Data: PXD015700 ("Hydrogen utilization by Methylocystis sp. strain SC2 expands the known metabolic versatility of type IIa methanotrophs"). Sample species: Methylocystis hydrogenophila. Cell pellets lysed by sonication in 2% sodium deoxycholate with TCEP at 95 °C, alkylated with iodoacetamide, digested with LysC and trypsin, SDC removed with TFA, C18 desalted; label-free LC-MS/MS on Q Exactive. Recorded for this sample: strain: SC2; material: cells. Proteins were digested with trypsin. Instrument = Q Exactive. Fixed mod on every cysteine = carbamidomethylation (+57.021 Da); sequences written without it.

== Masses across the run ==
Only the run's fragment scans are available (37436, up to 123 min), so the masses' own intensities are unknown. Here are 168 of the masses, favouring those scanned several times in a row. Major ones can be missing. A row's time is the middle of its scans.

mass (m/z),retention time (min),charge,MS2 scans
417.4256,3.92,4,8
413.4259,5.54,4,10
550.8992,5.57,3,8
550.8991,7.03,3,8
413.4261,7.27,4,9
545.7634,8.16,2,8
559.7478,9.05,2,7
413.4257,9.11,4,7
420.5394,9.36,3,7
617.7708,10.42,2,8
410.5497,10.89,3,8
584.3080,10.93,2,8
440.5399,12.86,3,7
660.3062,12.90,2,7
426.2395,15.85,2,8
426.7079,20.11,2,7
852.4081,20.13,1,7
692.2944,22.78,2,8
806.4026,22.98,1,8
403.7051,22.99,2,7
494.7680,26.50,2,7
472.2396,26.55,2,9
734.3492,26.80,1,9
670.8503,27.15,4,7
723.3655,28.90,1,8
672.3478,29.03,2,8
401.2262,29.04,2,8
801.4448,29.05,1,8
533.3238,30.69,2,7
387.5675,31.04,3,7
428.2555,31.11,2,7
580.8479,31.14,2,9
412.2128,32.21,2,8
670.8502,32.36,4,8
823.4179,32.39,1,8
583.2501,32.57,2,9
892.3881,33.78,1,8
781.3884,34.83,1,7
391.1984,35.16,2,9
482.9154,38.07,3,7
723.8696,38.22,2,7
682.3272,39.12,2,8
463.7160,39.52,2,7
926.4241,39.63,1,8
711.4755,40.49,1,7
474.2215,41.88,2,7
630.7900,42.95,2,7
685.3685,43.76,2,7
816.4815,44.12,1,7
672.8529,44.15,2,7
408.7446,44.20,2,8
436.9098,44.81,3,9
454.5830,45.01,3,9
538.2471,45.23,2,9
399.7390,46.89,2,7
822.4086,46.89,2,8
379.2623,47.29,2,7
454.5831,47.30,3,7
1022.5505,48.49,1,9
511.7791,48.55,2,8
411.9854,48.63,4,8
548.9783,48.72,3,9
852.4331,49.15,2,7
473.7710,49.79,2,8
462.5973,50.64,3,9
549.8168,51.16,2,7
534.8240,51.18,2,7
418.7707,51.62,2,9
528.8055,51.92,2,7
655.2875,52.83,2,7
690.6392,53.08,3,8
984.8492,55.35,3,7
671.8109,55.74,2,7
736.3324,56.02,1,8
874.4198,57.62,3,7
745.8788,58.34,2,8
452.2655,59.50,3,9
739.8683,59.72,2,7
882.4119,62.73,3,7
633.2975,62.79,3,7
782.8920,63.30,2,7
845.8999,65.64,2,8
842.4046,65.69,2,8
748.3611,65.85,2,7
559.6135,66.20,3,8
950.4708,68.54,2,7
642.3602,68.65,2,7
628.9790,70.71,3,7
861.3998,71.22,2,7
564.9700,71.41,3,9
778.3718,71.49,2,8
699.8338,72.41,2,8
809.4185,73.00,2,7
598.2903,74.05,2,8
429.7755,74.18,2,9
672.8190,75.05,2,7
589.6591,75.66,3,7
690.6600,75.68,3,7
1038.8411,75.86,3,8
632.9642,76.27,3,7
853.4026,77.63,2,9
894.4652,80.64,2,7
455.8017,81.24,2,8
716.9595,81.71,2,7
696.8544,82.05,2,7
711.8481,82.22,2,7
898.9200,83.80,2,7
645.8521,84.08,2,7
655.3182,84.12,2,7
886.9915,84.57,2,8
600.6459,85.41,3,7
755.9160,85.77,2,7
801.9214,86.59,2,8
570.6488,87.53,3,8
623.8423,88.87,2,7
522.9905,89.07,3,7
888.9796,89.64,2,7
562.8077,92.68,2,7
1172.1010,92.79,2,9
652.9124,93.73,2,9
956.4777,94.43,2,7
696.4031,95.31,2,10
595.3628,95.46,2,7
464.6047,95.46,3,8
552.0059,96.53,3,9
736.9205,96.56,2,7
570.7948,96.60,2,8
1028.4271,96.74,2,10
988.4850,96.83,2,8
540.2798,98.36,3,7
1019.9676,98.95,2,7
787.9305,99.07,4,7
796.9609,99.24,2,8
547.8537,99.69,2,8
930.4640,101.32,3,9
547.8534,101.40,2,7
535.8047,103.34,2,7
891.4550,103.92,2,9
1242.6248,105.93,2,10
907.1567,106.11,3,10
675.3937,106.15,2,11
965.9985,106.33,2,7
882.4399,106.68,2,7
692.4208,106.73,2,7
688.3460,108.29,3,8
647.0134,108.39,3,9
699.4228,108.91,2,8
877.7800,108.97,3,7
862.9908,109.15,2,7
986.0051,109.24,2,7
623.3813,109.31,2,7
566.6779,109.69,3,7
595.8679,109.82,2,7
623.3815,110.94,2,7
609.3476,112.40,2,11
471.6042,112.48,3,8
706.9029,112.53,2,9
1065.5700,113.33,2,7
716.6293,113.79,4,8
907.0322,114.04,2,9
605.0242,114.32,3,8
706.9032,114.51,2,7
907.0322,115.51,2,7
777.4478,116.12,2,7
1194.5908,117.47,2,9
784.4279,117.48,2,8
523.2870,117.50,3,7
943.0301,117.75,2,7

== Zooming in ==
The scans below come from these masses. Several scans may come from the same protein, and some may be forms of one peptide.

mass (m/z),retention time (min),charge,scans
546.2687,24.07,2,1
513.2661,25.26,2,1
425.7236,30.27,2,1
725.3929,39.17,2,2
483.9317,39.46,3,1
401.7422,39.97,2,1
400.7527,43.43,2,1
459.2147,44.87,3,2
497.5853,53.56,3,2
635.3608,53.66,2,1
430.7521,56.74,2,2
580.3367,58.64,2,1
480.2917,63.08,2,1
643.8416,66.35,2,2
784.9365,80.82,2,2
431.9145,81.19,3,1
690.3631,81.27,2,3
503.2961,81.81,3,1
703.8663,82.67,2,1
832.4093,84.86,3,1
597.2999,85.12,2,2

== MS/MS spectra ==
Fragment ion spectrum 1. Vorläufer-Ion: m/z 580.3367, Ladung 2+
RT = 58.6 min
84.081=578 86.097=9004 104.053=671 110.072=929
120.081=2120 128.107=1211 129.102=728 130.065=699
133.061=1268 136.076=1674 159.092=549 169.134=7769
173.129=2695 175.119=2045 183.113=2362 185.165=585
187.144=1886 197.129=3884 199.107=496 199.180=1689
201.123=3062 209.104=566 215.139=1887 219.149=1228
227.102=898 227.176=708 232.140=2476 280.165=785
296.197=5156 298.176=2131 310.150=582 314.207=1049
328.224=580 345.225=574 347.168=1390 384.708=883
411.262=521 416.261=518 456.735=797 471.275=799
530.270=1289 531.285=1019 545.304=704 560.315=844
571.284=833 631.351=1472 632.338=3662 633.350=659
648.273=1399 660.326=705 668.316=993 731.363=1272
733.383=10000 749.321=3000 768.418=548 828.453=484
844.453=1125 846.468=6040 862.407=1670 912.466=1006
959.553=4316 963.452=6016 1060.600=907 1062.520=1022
First choice: VTLLTSEQLR (0.99)
Source protein: Polyphosphate kinase (ppk, A0A3G8M2T4, Methylocystis rosea)
Peaks accounted for: y1 at 175.119, y3 at 416.261, y4 at 545.304, y5 at 632.338, y6 at 733.383, y7 at 846.468, y8 at 959.553, y9 at 1060.600, b2 at 201.123, b3 at 314.207, y7-H2O at 828.453, y8-H2O(2+) at 471.275, b2-H2O at 183.113, b3-H2O at 296.197, a2 at 173.129, int. TL-CO at 187.144, int. TL-H2O at 197.129, int. LL-CO at 199.180, int. TL at 215.139, int. LL at 227.176, int. TLL at 328.224, imm. L/I at 86.097

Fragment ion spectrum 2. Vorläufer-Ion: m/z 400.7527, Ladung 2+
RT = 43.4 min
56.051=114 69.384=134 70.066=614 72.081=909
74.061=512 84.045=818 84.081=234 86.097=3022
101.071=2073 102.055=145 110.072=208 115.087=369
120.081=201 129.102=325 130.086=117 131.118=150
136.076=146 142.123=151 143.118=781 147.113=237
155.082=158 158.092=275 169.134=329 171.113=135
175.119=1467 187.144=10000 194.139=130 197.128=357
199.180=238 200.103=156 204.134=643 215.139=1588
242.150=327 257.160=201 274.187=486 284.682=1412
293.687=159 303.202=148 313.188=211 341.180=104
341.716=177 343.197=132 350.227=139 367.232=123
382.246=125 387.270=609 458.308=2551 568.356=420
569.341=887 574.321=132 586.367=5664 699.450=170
First choice: TLQALVR (0.99)
Source protein: Polyphosphate kinase (ppk, A0A3G8M2T4, Methylocystis rosea)
Peaks accounted for: y1 at 175.119, y2 at 274.187, y3 at 387.270, y4 at 458.308, y5 at 586.367, y5(2+) at 293.687, y6 at 699.450, y6(2+) at 350.227, b2 at 215.139, b3 at 343.197, y1-NH3 at 158.092, y2-NH3 at 257.160, y5-NH3 at 569.341, y6-NH3(2+) at 341.716, b2-H2O at 197.128, a1 at 74.061, a2 at 187.144, int. QA at 200.103, int. LQ at 242.150, int. LQA at 313.188, imm. V at 72.081, imm. Q-NH3 at 84.045, imm. L/I at 86.097, imm. Q at 101.071

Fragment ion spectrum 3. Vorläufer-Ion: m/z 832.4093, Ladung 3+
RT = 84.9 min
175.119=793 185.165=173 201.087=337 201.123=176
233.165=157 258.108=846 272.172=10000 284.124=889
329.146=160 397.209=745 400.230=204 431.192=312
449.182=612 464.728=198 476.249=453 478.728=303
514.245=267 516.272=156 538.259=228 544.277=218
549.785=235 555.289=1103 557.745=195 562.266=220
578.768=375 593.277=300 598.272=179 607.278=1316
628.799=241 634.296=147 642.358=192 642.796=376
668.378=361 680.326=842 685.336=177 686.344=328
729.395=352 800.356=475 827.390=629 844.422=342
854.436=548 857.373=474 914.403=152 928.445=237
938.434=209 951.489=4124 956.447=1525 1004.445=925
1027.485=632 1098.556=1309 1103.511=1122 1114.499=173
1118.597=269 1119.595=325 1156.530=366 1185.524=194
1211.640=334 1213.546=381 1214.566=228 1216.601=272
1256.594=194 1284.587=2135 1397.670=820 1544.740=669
First choice: IGHETFDGVAEGAIFPGELPADPR (0.99)
Source protein: YcjX family protein (F7D13_01370, A0ABX6EFZ1, Methylocystis rosea)
Peaks accounted for: y1 at 175.119, y2 at 272.172, y5 at 555.289, y6 at 668.378, y8 at 854.436, y9 at 951.489, y9(2+) at 476.249, y10 at 1098.556, y10(2+) at 549.785, y11 at 1211.640, b5 at 538.259, b6 at 685.336, b7 at 800.356, b8 at 857.373, b9 at 956.447, b9(2+) at 478.728, b10 at 1027.485, b10(2+) at 514.245, b11 at 1156.530, b11(2+) at 578.768, b12 at 1213.546, b12(2+) at 607.278, b13 at 1284.587, b13(2+) at 642.796, b14 at 1397.670, b15 at 1544.740, b9-H2O at 938.434, b12-H2O(2+) at 598.272, a13 at 1256.594, int. AE at 201.087, int. AEG at 258.108, int. PGE at 284.124, int. AEGA at 329.146, int. PGEL at 397.209, int. FPGE at 431.192
Probable co-eluting peptide: FDWIVCDSPAGIER (2+, m/z 832.89): b3 at 449.182, b4 at 562.266, y6 at 642.358, y8 at 844.422, y9 at 1004.445, y10 at 1103.511, y11 at 1216.601

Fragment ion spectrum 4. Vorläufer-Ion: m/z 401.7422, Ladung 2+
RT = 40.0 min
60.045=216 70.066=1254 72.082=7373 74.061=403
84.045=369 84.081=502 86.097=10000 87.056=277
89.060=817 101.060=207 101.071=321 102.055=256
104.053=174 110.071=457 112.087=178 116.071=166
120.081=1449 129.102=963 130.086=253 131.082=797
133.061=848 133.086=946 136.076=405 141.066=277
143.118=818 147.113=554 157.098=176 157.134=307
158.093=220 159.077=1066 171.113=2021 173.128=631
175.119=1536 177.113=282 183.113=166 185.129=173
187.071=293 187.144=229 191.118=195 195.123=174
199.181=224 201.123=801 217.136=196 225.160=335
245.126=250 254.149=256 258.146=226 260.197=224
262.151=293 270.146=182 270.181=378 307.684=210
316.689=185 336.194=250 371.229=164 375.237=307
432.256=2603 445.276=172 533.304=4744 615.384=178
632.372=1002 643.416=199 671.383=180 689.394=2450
First choice: LGVTGLSR (0.99)
Source protein: YcjX family protein (F7D13_01370, A0ABX6EFZ1, Methylocystis rosea)
Peaks accounted for: y1 at 175.119, y2 at 262.151, y3 at 375.237, y4 at 432.256, y5 at 533.304, y6 at 632.372, y6(2+) at 316.689, y7 at 689.394, b2 at 171.113, b3 at 270.181, b4 at 371.229, y1-NH3 at 158.093, y2-NH3 at 245.126, y6-H2O(2+) at 307.684, y7-H2O at 671.383, y7-H2O(2+) at 336.194, a2 at 143.118, int. GV-CO at 129.102, int. TG-CO at 131.082, int. TG-H2O at 141.066, int. GV at 157.098, int. TG at 159.077, int. VT-CO at 173.128, int. VT-H2O at 183.113, int. VT at 201.123, int. GVT at 258.146, imm. S at 60.045, imm. V at 72.082, imm. T at 74.061, imm. L/I at 86.097, imm. R-NH3 at 112.087

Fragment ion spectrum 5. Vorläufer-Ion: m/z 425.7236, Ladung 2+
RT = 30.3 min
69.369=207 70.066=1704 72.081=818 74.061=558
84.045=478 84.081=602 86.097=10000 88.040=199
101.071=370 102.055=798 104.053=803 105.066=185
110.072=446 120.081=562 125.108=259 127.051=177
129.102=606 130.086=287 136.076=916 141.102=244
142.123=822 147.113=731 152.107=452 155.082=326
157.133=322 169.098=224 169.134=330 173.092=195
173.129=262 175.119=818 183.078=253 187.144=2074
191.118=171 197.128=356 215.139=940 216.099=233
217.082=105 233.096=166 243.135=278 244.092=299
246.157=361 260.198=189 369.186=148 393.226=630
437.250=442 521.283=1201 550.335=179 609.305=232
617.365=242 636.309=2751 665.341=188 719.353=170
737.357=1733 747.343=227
First choice: GDQLYVR (0.30)
Source protein: DUF58 domain-containing protein (F7D13_00500, A0ABX6EM84, Methylocystis rosea), if the peptide is right
Peaks accounted for: y1 at 175.119, y3 at 437.250, y4 at 550.335, imm. V at 72.081, imm. Q-NH3 at 84.045, imm. L/I at 86.097, imm. D at 88.040, imm. Q at 101.071, imm. Y at 136.076

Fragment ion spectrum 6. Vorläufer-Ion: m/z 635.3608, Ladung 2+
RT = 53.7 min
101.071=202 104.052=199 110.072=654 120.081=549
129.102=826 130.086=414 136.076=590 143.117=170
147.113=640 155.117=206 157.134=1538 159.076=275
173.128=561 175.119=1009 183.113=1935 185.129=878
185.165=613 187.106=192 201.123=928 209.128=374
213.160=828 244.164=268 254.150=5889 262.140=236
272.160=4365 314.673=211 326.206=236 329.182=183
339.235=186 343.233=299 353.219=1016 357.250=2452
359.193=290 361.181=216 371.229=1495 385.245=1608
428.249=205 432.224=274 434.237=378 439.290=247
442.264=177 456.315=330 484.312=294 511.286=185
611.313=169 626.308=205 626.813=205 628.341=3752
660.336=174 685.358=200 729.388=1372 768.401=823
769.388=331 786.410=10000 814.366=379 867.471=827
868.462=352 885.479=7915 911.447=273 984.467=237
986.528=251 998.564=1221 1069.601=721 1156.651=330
First choice: LSAIVGTPVAGER (0.99)
Source protein: YcjX family protein (F7D13_01370, A0ABX6EFZ1, Methylocystis rosea)
Peaks accounted for: y1 at 175.119, y3 at 361.181, y4 at 432.224, y6 at 628.341, y6(2+) at 314.673, y7 at 729.388, y8 at 786.410, y9 at 885.479, y10 at 998.564, y11 at 1069.601, b2 at 201.123, b3 at 272.160, b4 at 385.245, b5 at 484.312, y6-NH3 at 611.313, y8-H2O at 768.401, y8-NH3 at 769.388, y9-H2O at 867.471, y9-H2O(2+) at 434.237, b2-H2O at 183.113, b3-H2O at 254.150, a2 at 173.128, a3 at 244.164, a4 at 357.250, a5 at 456.315, int. AI-CO at 157.134, int. SA at 159.076, int. AI at 185.129, int. IV-CO at 185.165, int. IV at 213.160, int. SAIV at 371.229

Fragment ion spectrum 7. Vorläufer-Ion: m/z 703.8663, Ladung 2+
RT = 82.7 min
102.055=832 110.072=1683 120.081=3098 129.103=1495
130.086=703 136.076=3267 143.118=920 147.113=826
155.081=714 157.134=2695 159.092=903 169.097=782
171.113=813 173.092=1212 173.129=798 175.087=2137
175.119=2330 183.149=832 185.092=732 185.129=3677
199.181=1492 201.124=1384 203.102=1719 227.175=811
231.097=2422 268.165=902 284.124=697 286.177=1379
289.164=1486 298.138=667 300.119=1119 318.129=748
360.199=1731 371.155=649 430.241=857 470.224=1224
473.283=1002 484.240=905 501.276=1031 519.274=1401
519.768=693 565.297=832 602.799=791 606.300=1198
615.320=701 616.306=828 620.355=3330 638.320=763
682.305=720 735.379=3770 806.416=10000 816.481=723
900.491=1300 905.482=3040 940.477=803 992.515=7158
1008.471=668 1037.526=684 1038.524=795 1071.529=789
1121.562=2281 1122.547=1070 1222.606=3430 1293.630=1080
First choice: IATESVADFLAGGR (0.99)
Source protein: YcjX family protein (F7D13_01370, A0ABX6EFZ1, Methylocystis rosea)
Peaks accounted for: y1 at 175.119, y3 at 289.164, y4 at 360.199, y5 at 473.283, y6 at 620.355, y7 at 735.379, y8 at 806.416, y9 at 905.482, y10 at 992.515, y11 at 1121.562, y12 at 1222.606, b2 at 185.129, b3 at 286.177, y12-H2O(2+) at 602.799, y13-H2O(2+) at 638.320, b3-H2O at 268.165, b5-H2O at 484.240, a2 at 157.134, int. VA-CO at 143.118, int. AT-H2O at 155.081, int. VA at 171.113, int. AT at 173.092, int. TE-CO at 203.102, int. TE at 231.097, int. TES-H2O at 300.119, int. TES at 318.129, imm. E at 102.055, imm. F at 120.081

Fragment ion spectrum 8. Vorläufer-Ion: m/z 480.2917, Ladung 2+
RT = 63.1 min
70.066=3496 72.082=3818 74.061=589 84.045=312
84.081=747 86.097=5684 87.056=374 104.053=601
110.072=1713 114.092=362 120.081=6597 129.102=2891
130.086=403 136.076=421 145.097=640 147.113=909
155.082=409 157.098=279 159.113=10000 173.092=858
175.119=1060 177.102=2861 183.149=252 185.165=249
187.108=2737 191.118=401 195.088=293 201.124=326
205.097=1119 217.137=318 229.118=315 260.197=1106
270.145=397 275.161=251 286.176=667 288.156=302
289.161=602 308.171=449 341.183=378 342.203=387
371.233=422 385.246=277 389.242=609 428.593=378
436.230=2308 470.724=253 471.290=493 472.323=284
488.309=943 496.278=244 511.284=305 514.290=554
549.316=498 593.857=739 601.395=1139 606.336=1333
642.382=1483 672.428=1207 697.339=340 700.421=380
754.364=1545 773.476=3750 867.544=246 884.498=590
First choice: SVTALVELK (0.99)
Source protein: Polyphosphate kinase (ppk, A0A3G8M2T4, Methylocystis rosea)
Peaks accounted for: y1 at 147.113, y2 at 260.197, y3 at 389.242, y4 at 488.309, y5 at 601.395, y6 at 672.428, y7 at 773.476, b2 at 187.108, b3 at 288.156, y1-H2O at 129.102, y1-NH3 at 130.086, y3-H2O at 371.233, b3-H2O at 270.145, b4-H2O at 341.183, a2 at 159.113, parent-H2O(2+) at 471.290, int. TA-CO at 145.097, int. TA-H2O at 155.082, int. TA at 173.092, int. VT at 201.124, int. VE at 229.118, int. TAL at 286.176, int. LVE at 342.203, int. VTAL at 385.246, imm. V at 72.082, imm. T at 74.061, imm. E-H2O at 84.045, imm. K-NH3 at 84.081, imm. L/I at 86.097

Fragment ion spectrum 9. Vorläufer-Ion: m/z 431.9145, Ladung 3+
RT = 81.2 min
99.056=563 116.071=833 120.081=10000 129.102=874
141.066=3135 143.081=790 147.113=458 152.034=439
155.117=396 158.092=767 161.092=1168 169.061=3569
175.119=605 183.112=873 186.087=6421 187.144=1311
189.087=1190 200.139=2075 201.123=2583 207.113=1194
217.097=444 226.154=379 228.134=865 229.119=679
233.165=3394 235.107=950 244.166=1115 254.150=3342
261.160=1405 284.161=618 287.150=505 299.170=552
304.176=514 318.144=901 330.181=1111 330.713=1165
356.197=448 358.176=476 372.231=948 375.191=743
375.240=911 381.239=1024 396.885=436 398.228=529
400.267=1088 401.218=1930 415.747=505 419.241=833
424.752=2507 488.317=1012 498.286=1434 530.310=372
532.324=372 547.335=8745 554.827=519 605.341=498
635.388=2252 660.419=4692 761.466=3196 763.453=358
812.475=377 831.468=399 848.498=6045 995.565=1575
First choice: ANLFSTIFRPK (0.99)
Source protein: YcjX family protein (F7D13_01370, A0ABX6EFZ1, Methylocystis rosea)
Peaks accounted for: y1 at 147.113, y2 at 244.166, y3 at 400.267, y4 at 547.335, y5 at 660.419, y5(2+) at 330.713, y6 at 761.466, y6(2+) at 381.239, y7 at 848.498, y7(2+) at 424.752, y8 at 995.565, y8(2+) at 498.286, y9(2+) at 554.827, b2 at 186.087, b3 at 299.170, y1-H2O at 129.102, y2-H2O at 226.154, y4-NH3 at 530.310, y6-H2O(2+) at 372.231, y7-NH3 at 831.468, y7-H2O(2+) at 415.747, b2-NH3 at 169.061, a2 at 158.092, int. ST-CO at 161.092, int. ST at 189.087, int. NL-CO at 200.139, int. FS-CO at 207.113, int. FS-H2O at 217.097, int. NL at 228.134, int. LF-CO at 233.165, int. FS at 235.107, int. LF at 261.160, int. FR at 304.176, imm. F at 120.081

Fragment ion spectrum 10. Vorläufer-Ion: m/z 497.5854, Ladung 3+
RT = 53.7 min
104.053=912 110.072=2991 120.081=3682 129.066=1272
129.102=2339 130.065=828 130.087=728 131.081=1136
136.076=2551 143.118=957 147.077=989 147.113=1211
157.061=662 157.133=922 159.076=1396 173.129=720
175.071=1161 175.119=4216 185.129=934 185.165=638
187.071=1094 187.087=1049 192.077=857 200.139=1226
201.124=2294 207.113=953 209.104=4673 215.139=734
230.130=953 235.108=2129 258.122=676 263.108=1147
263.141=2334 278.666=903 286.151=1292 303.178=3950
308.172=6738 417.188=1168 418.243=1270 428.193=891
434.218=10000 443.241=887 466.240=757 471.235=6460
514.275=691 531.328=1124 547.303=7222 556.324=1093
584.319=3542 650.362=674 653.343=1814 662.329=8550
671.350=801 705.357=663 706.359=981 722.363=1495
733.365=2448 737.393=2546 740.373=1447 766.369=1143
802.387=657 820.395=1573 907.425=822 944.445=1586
First choice: AHVYISSADLMQR (0.99)
Source protein: Polyphosphate kinase (ppk, A0A3G8M2T4, Methylocystis rosea)
Peaks accounted for: y1 at 175.119, y2 at 303.178, y3 at 434.218, y4 at 547.303, y5 at 662.329, y6 at 733.365, y7 at 820.395, y8 at 907.425, b2 at 209.104, b3 at 308.172, b4 at 471.235, b5 at 584.319, b6 at 671.350, b9 at 944.445, y2-NH3 at 286.151, y3-NH3 at 417.188, y7-H2O at 802.387, b6-H2O at 653.343, b7-H2O at 740.373, a4 at 443.241, a5 at 556.324, int. SA-CO at 131.081, int. SS-CO at 147.077, int. SS-H2O at 157.061, int. SA at 159.076, int. IS-CO at 173.129, int. SS at 175.071, int. AD at 187.071, int. IS at 201.124, int. VY at 263.141, imm. M at 104.053, imm. H at 110.072, imm. Y at 136.076

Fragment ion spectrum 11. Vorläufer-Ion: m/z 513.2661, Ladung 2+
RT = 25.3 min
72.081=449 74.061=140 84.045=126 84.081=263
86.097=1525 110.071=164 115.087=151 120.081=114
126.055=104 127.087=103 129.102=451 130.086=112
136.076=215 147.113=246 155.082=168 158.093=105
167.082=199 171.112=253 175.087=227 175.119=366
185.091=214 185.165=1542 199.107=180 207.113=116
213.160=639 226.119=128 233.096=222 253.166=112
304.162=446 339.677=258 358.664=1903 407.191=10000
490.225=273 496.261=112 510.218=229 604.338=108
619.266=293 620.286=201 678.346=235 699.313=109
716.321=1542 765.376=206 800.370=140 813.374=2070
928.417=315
First choice: IVPPEGEER (0.95)
Source protein: Polyphosphate kinase (ppk, A0A3G8M2T4, Methylocystis rosea)
Peaks accounted for: y1 at 175.119, y2 at 304.162, y4 at 490.225, y5 at 619.266, y6 at 716.321, y6(2+) at 358.664, y7 at 813.374, y7(2+) at 407.191, b2 at 213.160, y1-NH3 at 158.093, a2 at 185.165, int. PPEGE at 510.218, imm. V at 72.081, imm. E-H2O at 84.045, imm. L/I at 86.097

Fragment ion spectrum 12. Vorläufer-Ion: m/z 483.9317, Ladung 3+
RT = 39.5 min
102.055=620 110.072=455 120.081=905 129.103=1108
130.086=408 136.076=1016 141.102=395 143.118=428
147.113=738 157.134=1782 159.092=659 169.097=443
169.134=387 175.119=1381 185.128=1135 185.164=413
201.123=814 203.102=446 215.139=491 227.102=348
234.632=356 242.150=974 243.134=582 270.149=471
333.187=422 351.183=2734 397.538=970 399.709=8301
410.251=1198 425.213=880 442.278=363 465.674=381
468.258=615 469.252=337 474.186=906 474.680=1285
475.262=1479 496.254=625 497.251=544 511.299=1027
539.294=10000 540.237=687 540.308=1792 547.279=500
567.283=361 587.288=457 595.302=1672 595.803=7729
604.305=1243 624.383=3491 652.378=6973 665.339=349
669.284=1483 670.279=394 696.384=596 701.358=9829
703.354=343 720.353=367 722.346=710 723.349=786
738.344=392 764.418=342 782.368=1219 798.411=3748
First choice: RGPVELPPETQAR (0.99)
Source protein: Argininosuccinate lyase (EHO51_13925, A0A3G8M772, Methylocystis rosea)
Peaks accounted for: y1 at 175.119, y4 at 475.262, y5 at 604.305, y6 at 701.358, y6(2+) at 351.183, y7 at 798.411, y7(2+) at 399.709, b4 at 410.251, b5 at 539.294, b5(2+) at 270.149, b6 at 652.378, a5 at 511.299, a6 at 624.383, int. EL-CO at 215.139, int. PE at 227.102, int. EL at 243.134, imm. E at 102.055
Probable co-eluting peptide: ALIEDYSR (2+, m/z 483.75): b2 at 185.128, y3 at 425.213, y4 at 540.237, y5 at 669.284, y6 at 782.368

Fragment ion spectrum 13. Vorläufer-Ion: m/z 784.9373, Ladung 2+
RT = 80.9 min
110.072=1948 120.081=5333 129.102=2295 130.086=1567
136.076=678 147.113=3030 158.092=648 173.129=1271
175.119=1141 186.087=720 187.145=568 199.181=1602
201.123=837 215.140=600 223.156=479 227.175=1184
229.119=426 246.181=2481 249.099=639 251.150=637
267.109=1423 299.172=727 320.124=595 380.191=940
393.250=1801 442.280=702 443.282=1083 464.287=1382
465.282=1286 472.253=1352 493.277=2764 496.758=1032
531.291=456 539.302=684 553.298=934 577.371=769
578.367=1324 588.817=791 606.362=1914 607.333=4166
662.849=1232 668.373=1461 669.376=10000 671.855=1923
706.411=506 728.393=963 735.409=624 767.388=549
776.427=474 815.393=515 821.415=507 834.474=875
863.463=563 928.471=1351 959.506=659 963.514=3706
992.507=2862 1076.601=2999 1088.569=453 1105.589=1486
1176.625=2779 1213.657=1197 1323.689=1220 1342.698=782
First choice: LLEHIEQEIAFVK (0.99)
Source protein: Polyphosphate kinase (ppk, A0A3G8M2T4, Methylocystis rosea)
Peaks accounted for: y1 at 147.113, y2 at 246.181, y3 at 393.250, y4 at 464.287, y5 at 577.371, y6 at 706.411, y7 at 834.474, y8 at 963.514, y9 at 1076.601, y10 at 1213.657, y10(2+) at 607.333, y11 at 1342.698, y11(2+) at 671.855, y12(2+) at 728.393, b2 at 227.175, b4 at 493.277, b5 at 606.362, b6 at 735.409, b7 at 863.463, b8 at 992.507, b8(2+) at 496.758, b9 at 1105.589, b9(2+) at 553.298, b10 at 1176.625, b10(2+) at 588.817, b11 at 1323.689, y1-H2O at 129.102, y1-NH3 at 130.086, y11-H2O(2+) at 662.849, b9-NH3 at 1088.569, a2 at 199.181, a4 at 465.282, a5 at 578.367, parent-NH3(2+) at 776.427, int. HI-CO at 223.156, int. EH-H2O at 249.099, int. HI at 251.150, int. EH at 267.109, int. LEH at 380.191, imm. H at 110.072, imm. F at 120.081

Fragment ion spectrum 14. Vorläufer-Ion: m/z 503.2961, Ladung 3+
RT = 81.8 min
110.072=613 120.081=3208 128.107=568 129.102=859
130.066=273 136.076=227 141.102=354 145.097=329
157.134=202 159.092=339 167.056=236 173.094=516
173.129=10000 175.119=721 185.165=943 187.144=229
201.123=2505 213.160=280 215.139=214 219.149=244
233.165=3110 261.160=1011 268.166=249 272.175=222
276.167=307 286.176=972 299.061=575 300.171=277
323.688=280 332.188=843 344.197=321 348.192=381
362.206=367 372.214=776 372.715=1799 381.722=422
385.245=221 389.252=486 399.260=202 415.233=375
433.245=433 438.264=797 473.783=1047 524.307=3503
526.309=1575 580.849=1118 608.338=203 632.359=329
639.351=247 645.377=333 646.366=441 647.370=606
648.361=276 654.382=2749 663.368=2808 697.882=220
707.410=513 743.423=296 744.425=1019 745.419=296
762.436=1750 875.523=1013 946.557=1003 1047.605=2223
First choice: TVFITALVHHLTR (0.99)
Source protein: YcjX family protein (F7D13_01370, A0ABX6EFZ1, Methylocystis rosea)
Peaks accounted for: y1 at 175.119, y2 at 276.167, y3 at 389.252, y4 at 526.309, y5 at 663.368, y5(2+) at 332.188, y6 at 762.436, y6(2+) at 381.722, y7 at 875.523, y7(2+) at 438.264, y8 at 946.557, y8(2+) at 473.783, y9 at 1047.605, y9(2+) at 524.307, y10(2+) at 580.849, y11(2+) at 654.382, b2 at 201.123, b3 at 348.192, y6-H2O at 744.425, y6-H2O(2+) at 372.715, y11-H2O(2+) at 645.377, a2 at 173.129, int. TA-CO at 145.097, int. TA at 173.094, int. LV-CO at 185.165, int. IT-CO at 187.144, int. LV at 213.160, int. IT at 215.139, int. FI-CO at 233.165, int. FI at 261.160, int. ITA-H2O at 268.166, int. ITA at 286.176, int. FIT-H2O at 344.197, int. FIT at 362.206, int. TALV at 385.245, int. ITAL at 399.260, int. FITA at 433.245, imm. H at 110.072, imm. F at 120.081

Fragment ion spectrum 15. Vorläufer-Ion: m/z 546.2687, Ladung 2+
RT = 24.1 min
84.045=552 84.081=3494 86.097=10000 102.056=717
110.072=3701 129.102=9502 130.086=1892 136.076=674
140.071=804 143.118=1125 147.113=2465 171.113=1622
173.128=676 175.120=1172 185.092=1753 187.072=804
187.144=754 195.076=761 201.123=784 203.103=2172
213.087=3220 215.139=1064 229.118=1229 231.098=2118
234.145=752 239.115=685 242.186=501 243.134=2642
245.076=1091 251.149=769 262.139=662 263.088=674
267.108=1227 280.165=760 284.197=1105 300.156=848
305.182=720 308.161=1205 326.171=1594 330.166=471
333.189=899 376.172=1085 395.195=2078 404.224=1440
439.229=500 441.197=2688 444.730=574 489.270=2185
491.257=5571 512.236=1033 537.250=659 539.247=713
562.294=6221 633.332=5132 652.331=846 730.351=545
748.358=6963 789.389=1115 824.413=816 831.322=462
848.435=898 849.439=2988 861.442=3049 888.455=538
First choice: ETLDAASASAR (0.99)
Source protein: YcjX family protein (F7D13_01370, A0ABX6EFZ1, Methylocystis rosea)
Peaks accounted for: y1 at 175.120, y3 at 333.189, y4 at 404.224, y5 at 491.257, y6 at 562.294, y7 at 633.332, y8 at 748.358, y9 at 861.442, b2 at 231.098, y7-H2O(2+) at 308.161, y8-H2O at 730.351, b2-H2O at 213.087, b3-H2O at 326.171, b4-H2O at 441.197, b5-H2O at 512.236, a1 at 102.056, a2 at 203.103, int. DA at 187.072, int. TL-CO at 187.144, int. LD-CO at 201.123, int. TL at 215.139, int. LD at 229.118, int. LDA at 300.156, int. TLD at 330.166, imm. E-H2O at 84.045, imm. L/I at 86.097

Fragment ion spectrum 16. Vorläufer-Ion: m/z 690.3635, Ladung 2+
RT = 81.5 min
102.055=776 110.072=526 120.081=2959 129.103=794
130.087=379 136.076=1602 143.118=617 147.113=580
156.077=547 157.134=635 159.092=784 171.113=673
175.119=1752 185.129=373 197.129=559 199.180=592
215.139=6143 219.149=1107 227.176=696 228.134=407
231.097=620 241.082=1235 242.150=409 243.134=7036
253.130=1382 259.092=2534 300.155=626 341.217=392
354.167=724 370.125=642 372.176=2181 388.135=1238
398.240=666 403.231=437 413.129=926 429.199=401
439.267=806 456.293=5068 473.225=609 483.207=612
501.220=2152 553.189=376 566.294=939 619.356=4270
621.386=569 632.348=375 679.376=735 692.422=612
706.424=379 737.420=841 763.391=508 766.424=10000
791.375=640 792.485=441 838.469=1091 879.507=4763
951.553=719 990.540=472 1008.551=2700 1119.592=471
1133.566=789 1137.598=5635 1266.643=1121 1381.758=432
First choice: IEEEIFYPALR (0.99)
Source protein: Hemerythrin domain-containing protein (EHO51_11945, A0A3G8M705, Methylocystis rosea)
Peaks accounted for: y1 at 175.119, y4 at 456.293, y5 at 619.356, y6 at 766.424, y7 at 879.507, y8 at 1008.551, y9 at 1137.598, y10 at 1266.643, b2 at 243.134, b3 at 372.176, b4 at 501.220, y4-NH3 at 439.267, y8-H2O at 990.540, y9-H2O at 1119.592, b3-H2O at 354.167, b4-H2O at 483.207, a2 at 215.139, a4 at 473.225, int. AL-CO at 157.134, int. AL at 185.129, int. EE-CO at 231.097, int. EE-H2O at 241.082, int. EE at 259.092, int. EEE-H2O at 370.125, int. EEE at 388.135, imm. E at 102.055, imm. F at 120.081, imm. Y at 136.076

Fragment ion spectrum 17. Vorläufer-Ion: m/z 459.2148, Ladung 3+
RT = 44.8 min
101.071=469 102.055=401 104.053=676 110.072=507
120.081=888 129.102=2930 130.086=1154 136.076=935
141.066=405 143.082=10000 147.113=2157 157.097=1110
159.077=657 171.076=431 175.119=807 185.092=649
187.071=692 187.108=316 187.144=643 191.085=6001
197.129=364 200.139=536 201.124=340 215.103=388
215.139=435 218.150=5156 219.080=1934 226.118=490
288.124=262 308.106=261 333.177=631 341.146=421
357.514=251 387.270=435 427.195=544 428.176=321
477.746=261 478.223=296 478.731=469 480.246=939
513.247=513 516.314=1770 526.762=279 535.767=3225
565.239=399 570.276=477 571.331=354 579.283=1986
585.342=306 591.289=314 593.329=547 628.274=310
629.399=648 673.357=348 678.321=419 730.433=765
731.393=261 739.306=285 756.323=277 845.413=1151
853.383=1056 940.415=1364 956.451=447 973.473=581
First choice: SMSPQDHLFDAK (0.99)
Source protein: Hemerythrin domain-containing protein (EHO51_11945, A0A3G8M705, Methylocystis rosea)
Peaks accounted for: y1 at 147.113, y2 at 218.150, y3 at 333.177, y4 at 480.246, y5 at 593.329, y7 at 845.413, y8 at 973.473, y9(2+) at 535.767, y9(3+) at 357.514, y10(2+) at 579.283, b2 at 219.080, y1-H2O at 129.102, y1-NH3 at 130.086, y2-H2O at 200.139, y2-NH3 at 201.124, y8-NH3 at 956.451, y8-NH3(2+) at 478.731, y9-H2O(2+) at 526.762, y10-H2O(2+) at 570.276, a2 at 191.085, int. SP-CO at 157.097, int. DA-CO at 159.077, int. SP at 185.092, int. DA at 187.071, int. PQ at 226.118, int. PQD at 341.146, int. SPQD at 428.176, int. DHLF at 513.247, int. PQDHL at 591.289, imm. Q at 101.071, imm. M at 104.053, imm. H at 110.072, imm. F at 120.081

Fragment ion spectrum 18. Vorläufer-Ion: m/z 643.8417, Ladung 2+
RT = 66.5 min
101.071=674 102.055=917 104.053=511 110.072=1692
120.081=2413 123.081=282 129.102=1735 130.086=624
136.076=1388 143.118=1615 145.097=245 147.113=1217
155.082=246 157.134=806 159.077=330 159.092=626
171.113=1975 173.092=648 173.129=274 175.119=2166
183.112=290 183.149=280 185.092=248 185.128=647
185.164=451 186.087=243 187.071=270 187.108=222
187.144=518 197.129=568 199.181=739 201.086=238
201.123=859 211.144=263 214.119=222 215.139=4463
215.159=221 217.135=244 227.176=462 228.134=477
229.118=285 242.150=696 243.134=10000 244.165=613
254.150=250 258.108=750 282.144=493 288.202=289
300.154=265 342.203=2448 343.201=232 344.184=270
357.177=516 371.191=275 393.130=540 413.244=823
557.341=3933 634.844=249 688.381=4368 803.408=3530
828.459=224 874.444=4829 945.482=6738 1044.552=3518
First choice: LEVAADMPATLR (0.99)
Source protein: Polyphosphate kinase (ppk, A0A3G8M2T4, Methylocystis rosea)
Peaks accounted for: y1 at 175.119, y2 at 288.202, y5 at 557.341, y6 at 688.381, y7 at 803.408, y8 at 874.444, y9 at 945.482, y10 at 1044.552, b2 at 243.134, b3 at 342.203, b4 at 413.244, a2 at 215.139, int. VA-CO at 143.118, int. AT-CO at 145.097, int. AT-H2O at 155.082, int. AD-CO at 159.077, int. VA at 171.113, int. AT at 173.092, int. AD at 187.071, int. EV-CO at 201.123, int. EV at 229.118, int. VAA at 242.150, int. AAD at 258.108, int. EVA-H2O at 282.144, int. EVA at 300.154, int. VAAD at 357.177, int. EVAA at 371.191, imm. E at 102.055, imm. M at 104.053

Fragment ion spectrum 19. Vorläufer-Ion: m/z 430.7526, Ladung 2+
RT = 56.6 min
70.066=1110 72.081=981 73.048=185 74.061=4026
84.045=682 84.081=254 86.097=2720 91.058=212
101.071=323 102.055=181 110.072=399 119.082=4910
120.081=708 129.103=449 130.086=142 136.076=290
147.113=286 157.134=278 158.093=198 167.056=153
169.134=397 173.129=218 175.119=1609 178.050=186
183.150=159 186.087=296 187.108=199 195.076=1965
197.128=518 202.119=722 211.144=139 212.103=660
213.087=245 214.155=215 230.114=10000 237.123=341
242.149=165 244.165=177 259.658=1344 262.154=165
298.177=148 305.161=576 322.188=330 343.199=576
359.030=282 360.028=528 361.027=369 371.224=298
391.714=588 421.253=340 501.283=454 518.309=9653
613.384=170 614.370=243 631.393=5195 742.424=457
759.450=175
First choice: TQLPVFR (0.99)
Source protein: YcjX family protein (F7D13_01370, A0ABX6EFZ1, Methylocystis rosea)
Peaks accounted for: y1 at 175.119, y2 at 322.188, y3 at 421.253, y4 at 518.309, y4(2+) at 259.658, y5 at 631.393, y6 at 759.450, b2 at 230.114, b3 at 343.199, y1-NH3 at 158.093, y2-NH3 at 305.161, y4-NH3 at 501.283, y5-NH3 at 614.370, y6-NH3 at 742.424, b2-H2O at 212.103, b2-NH3 at 213.087, a1 at 74.061, a2 at 202.119, int. PV-CO at 169.134, int. LP-CO at 183.150, int. PV at 197.128, int. LP at 211.144, int. QL-CO at 214.155, int. QL at 242.149, imm. P at 70.066, imm. V at 72.081, imm. Q-NH3 at 84.045, imm. L/I at 86.097, imm. Q at 101.071, imm. F at 120.081

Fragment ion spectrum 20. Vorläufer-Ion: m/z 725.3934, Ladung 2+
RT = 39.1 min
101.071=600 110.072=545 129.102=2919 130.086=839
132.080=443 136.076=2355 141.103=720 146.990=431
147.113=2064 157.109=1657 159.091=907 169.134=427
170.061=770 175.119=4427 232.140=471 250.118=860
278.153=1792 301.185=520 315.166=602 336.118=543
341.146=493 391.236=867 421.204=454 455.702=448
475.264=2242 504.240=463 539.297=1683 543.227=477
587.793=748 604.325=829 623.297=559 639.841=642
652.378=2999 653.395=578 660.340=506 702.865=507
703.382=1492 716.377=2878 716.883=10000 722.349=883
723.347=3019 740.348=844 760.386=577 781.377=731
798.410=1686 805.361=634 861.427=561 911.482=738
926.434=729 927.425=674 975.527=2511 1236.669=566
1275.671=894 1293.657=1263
Same neutral mass as scan 12, in a different charge state and at about the same time. Recurring here: scan 12's b5, b6, y1, y4 and y7.
First choice: RGPVELPPETQAR (0.99)
Source protein: Argininosuccinate lyase (EHO51_13925, A0A3G8M772, Methylocystis rosea)
Peaks accounted for: y1 at 175.119, y4 at 475.264, y7 at 798.410, y11 at 1236.669, b5 at 539.297, b6 at 652.378, b9 at 975.527, b12 at 1275.671, y1-H2O at 157.109, y7-NH3 at 781.377, parent-NH3(2+) at 716.883, imm. Q at 101.071

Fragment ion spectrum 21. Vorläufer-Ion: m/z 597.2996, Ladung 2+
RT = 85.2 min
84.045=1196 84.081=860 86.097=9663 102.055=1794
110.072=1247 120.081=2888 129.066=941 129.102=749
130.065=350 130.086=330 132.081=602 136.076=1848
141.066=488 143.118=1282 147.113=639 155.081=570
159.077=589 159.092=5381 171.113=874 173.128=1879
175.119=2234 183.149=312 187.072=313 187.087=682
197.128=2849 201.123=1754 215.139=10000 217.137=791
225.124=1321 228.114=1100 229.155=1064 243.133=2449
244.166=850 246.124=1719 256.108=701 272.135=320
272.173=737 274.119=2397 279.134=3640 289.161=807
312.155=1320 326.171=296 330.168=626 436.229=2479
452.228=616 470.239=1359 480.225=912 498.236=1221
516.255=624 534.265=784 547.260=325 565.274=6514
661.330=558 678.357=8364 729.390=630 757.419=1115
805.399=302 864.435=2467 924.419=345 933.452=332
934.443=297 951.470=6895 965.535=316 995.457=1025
First choice: ELSWLEFNR (0.99)
Source protein: Polyphosphate kinase (ppk, A0A3G8M2T4, Methylocystis rosea)
Peaks accounted for: y1 at 175.119, y2 at 289.161, y3 at 436.229, y4 at 565.274, y5 at 678.357, y6 at 864.435, y7 at 951.470, b2 at 243.133, b3 at 330.168, y2-NH3 at 272.135, y4-H2O at 547.260, y5-NH3 at 661.330, y7-H2O at 933.452, y7-NH3 at 934.443, b2-H2O at 225.124, b3-H2O at 312.155, b4-H2O at 498.236, a1 at 102.055, a2 at 215.139, int. LS-CO at 173.128, int. LS at 201.123, int. SW-CO at 246.124, int. SW-H2O at 256.108, int. SW at 274.119, imm. E-H2O at 84.045, imm. L/I at 86.097, imm. F at 120.081, imm. W at 159.092

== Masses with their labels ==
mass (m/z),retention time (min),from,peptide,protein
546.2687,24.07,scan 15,ETLDAASASAR,YcjX family protein (A0ABX6EFZ1)
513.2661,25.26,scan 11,IVPPEGEER,ppk
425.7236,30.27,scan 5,GDQLYVR (only a guess),"DUF58 domain-containing protein (A0ABX6EM84), if the peptide is right"
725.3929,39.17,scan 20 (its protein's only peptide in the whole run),RGPVELPPETQAR,Argininosuccinate lyase (A0A3G8M772) (rests on one peptide)
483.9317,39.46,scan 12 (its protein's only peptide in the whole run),RGPVELPPETQAR,Argininosuccinate lyase (A0A3G8M772) (rests on one peptide)
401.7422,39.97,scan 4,LGVTGLSR,YcjX family protein (A0ABX6EFZ1)
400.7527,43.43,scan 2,TLQALVR,ppk
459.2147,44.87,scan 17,SMSPQDHLFDAK,Hemerythrin domain-containing protein (A0A3G8M705)
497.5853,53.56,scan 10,AHVYISSADLMQR,ppk
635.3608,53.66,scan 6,LSAIVGTPVAGER,YcjX family protein (A0ABX6EFZ1)
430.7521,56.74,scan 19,TQLPVFR,YcjX family protein (A0ABX6EFZ1)
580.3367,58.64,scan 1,VTLLTSEQLR,ppk
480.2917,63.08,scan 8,SVTALVELK,ppk
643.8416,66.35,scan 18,LEVAADMPATLR,ppk
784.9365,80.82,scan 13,LLEHIEQEIAFVK,ppk
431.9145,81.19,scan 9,ANLFSTIFRPK,YcjX family protein (A0ABX6EFZ1)
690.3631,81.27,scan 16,IEEEIFYPALR,Hemerythrin domain-containing protein (A0A3G8M705)
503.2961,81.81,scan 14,TVFITALVHHLTR,YcjX family protein (A0ABX6EFZ1)
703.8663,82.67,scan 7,IATESVADFLAGGR,YcjX family protein (A0ABX6EFZ1)
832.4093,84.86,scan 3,IGHETFDGVAEGAIFPGELPADPR,YcjX family protein (A0ABX6EFZ1)
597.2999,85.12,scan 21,ELSWLEFNR,ppk

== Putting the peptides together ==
- Scans 1, 2, 8, 10, 11, 13, 18 and 21: 8 peptides of Polyphosphate kinase (ppk, A0A3G8M2T4, Methylocystis rosea). These scans cover residues 46-54, 121-130, 205-211, 296-307, 427-435, 546-558, 641-653 and 701-709 of its 744 residues.
- Scans 3, 4, 6, 7, 9, 14, 15 and 19: 8 peptides of YcjX family protein (F7D13_01370, A0ABX6EFZ1, Methylocystis rosea). These scans cover residues 13-26, 29-36, 40-52, 66-72, 173-183, 333-343 and 410-446 of its 502 residues.
- Scans 16 and 17: 2 peptides of Hemerythrin domain-containing protein (EHO51_11945, A0A3G8M705, Methylocystis rosea). These scans cover residues 75-85 and 113-124 of its 173 residues.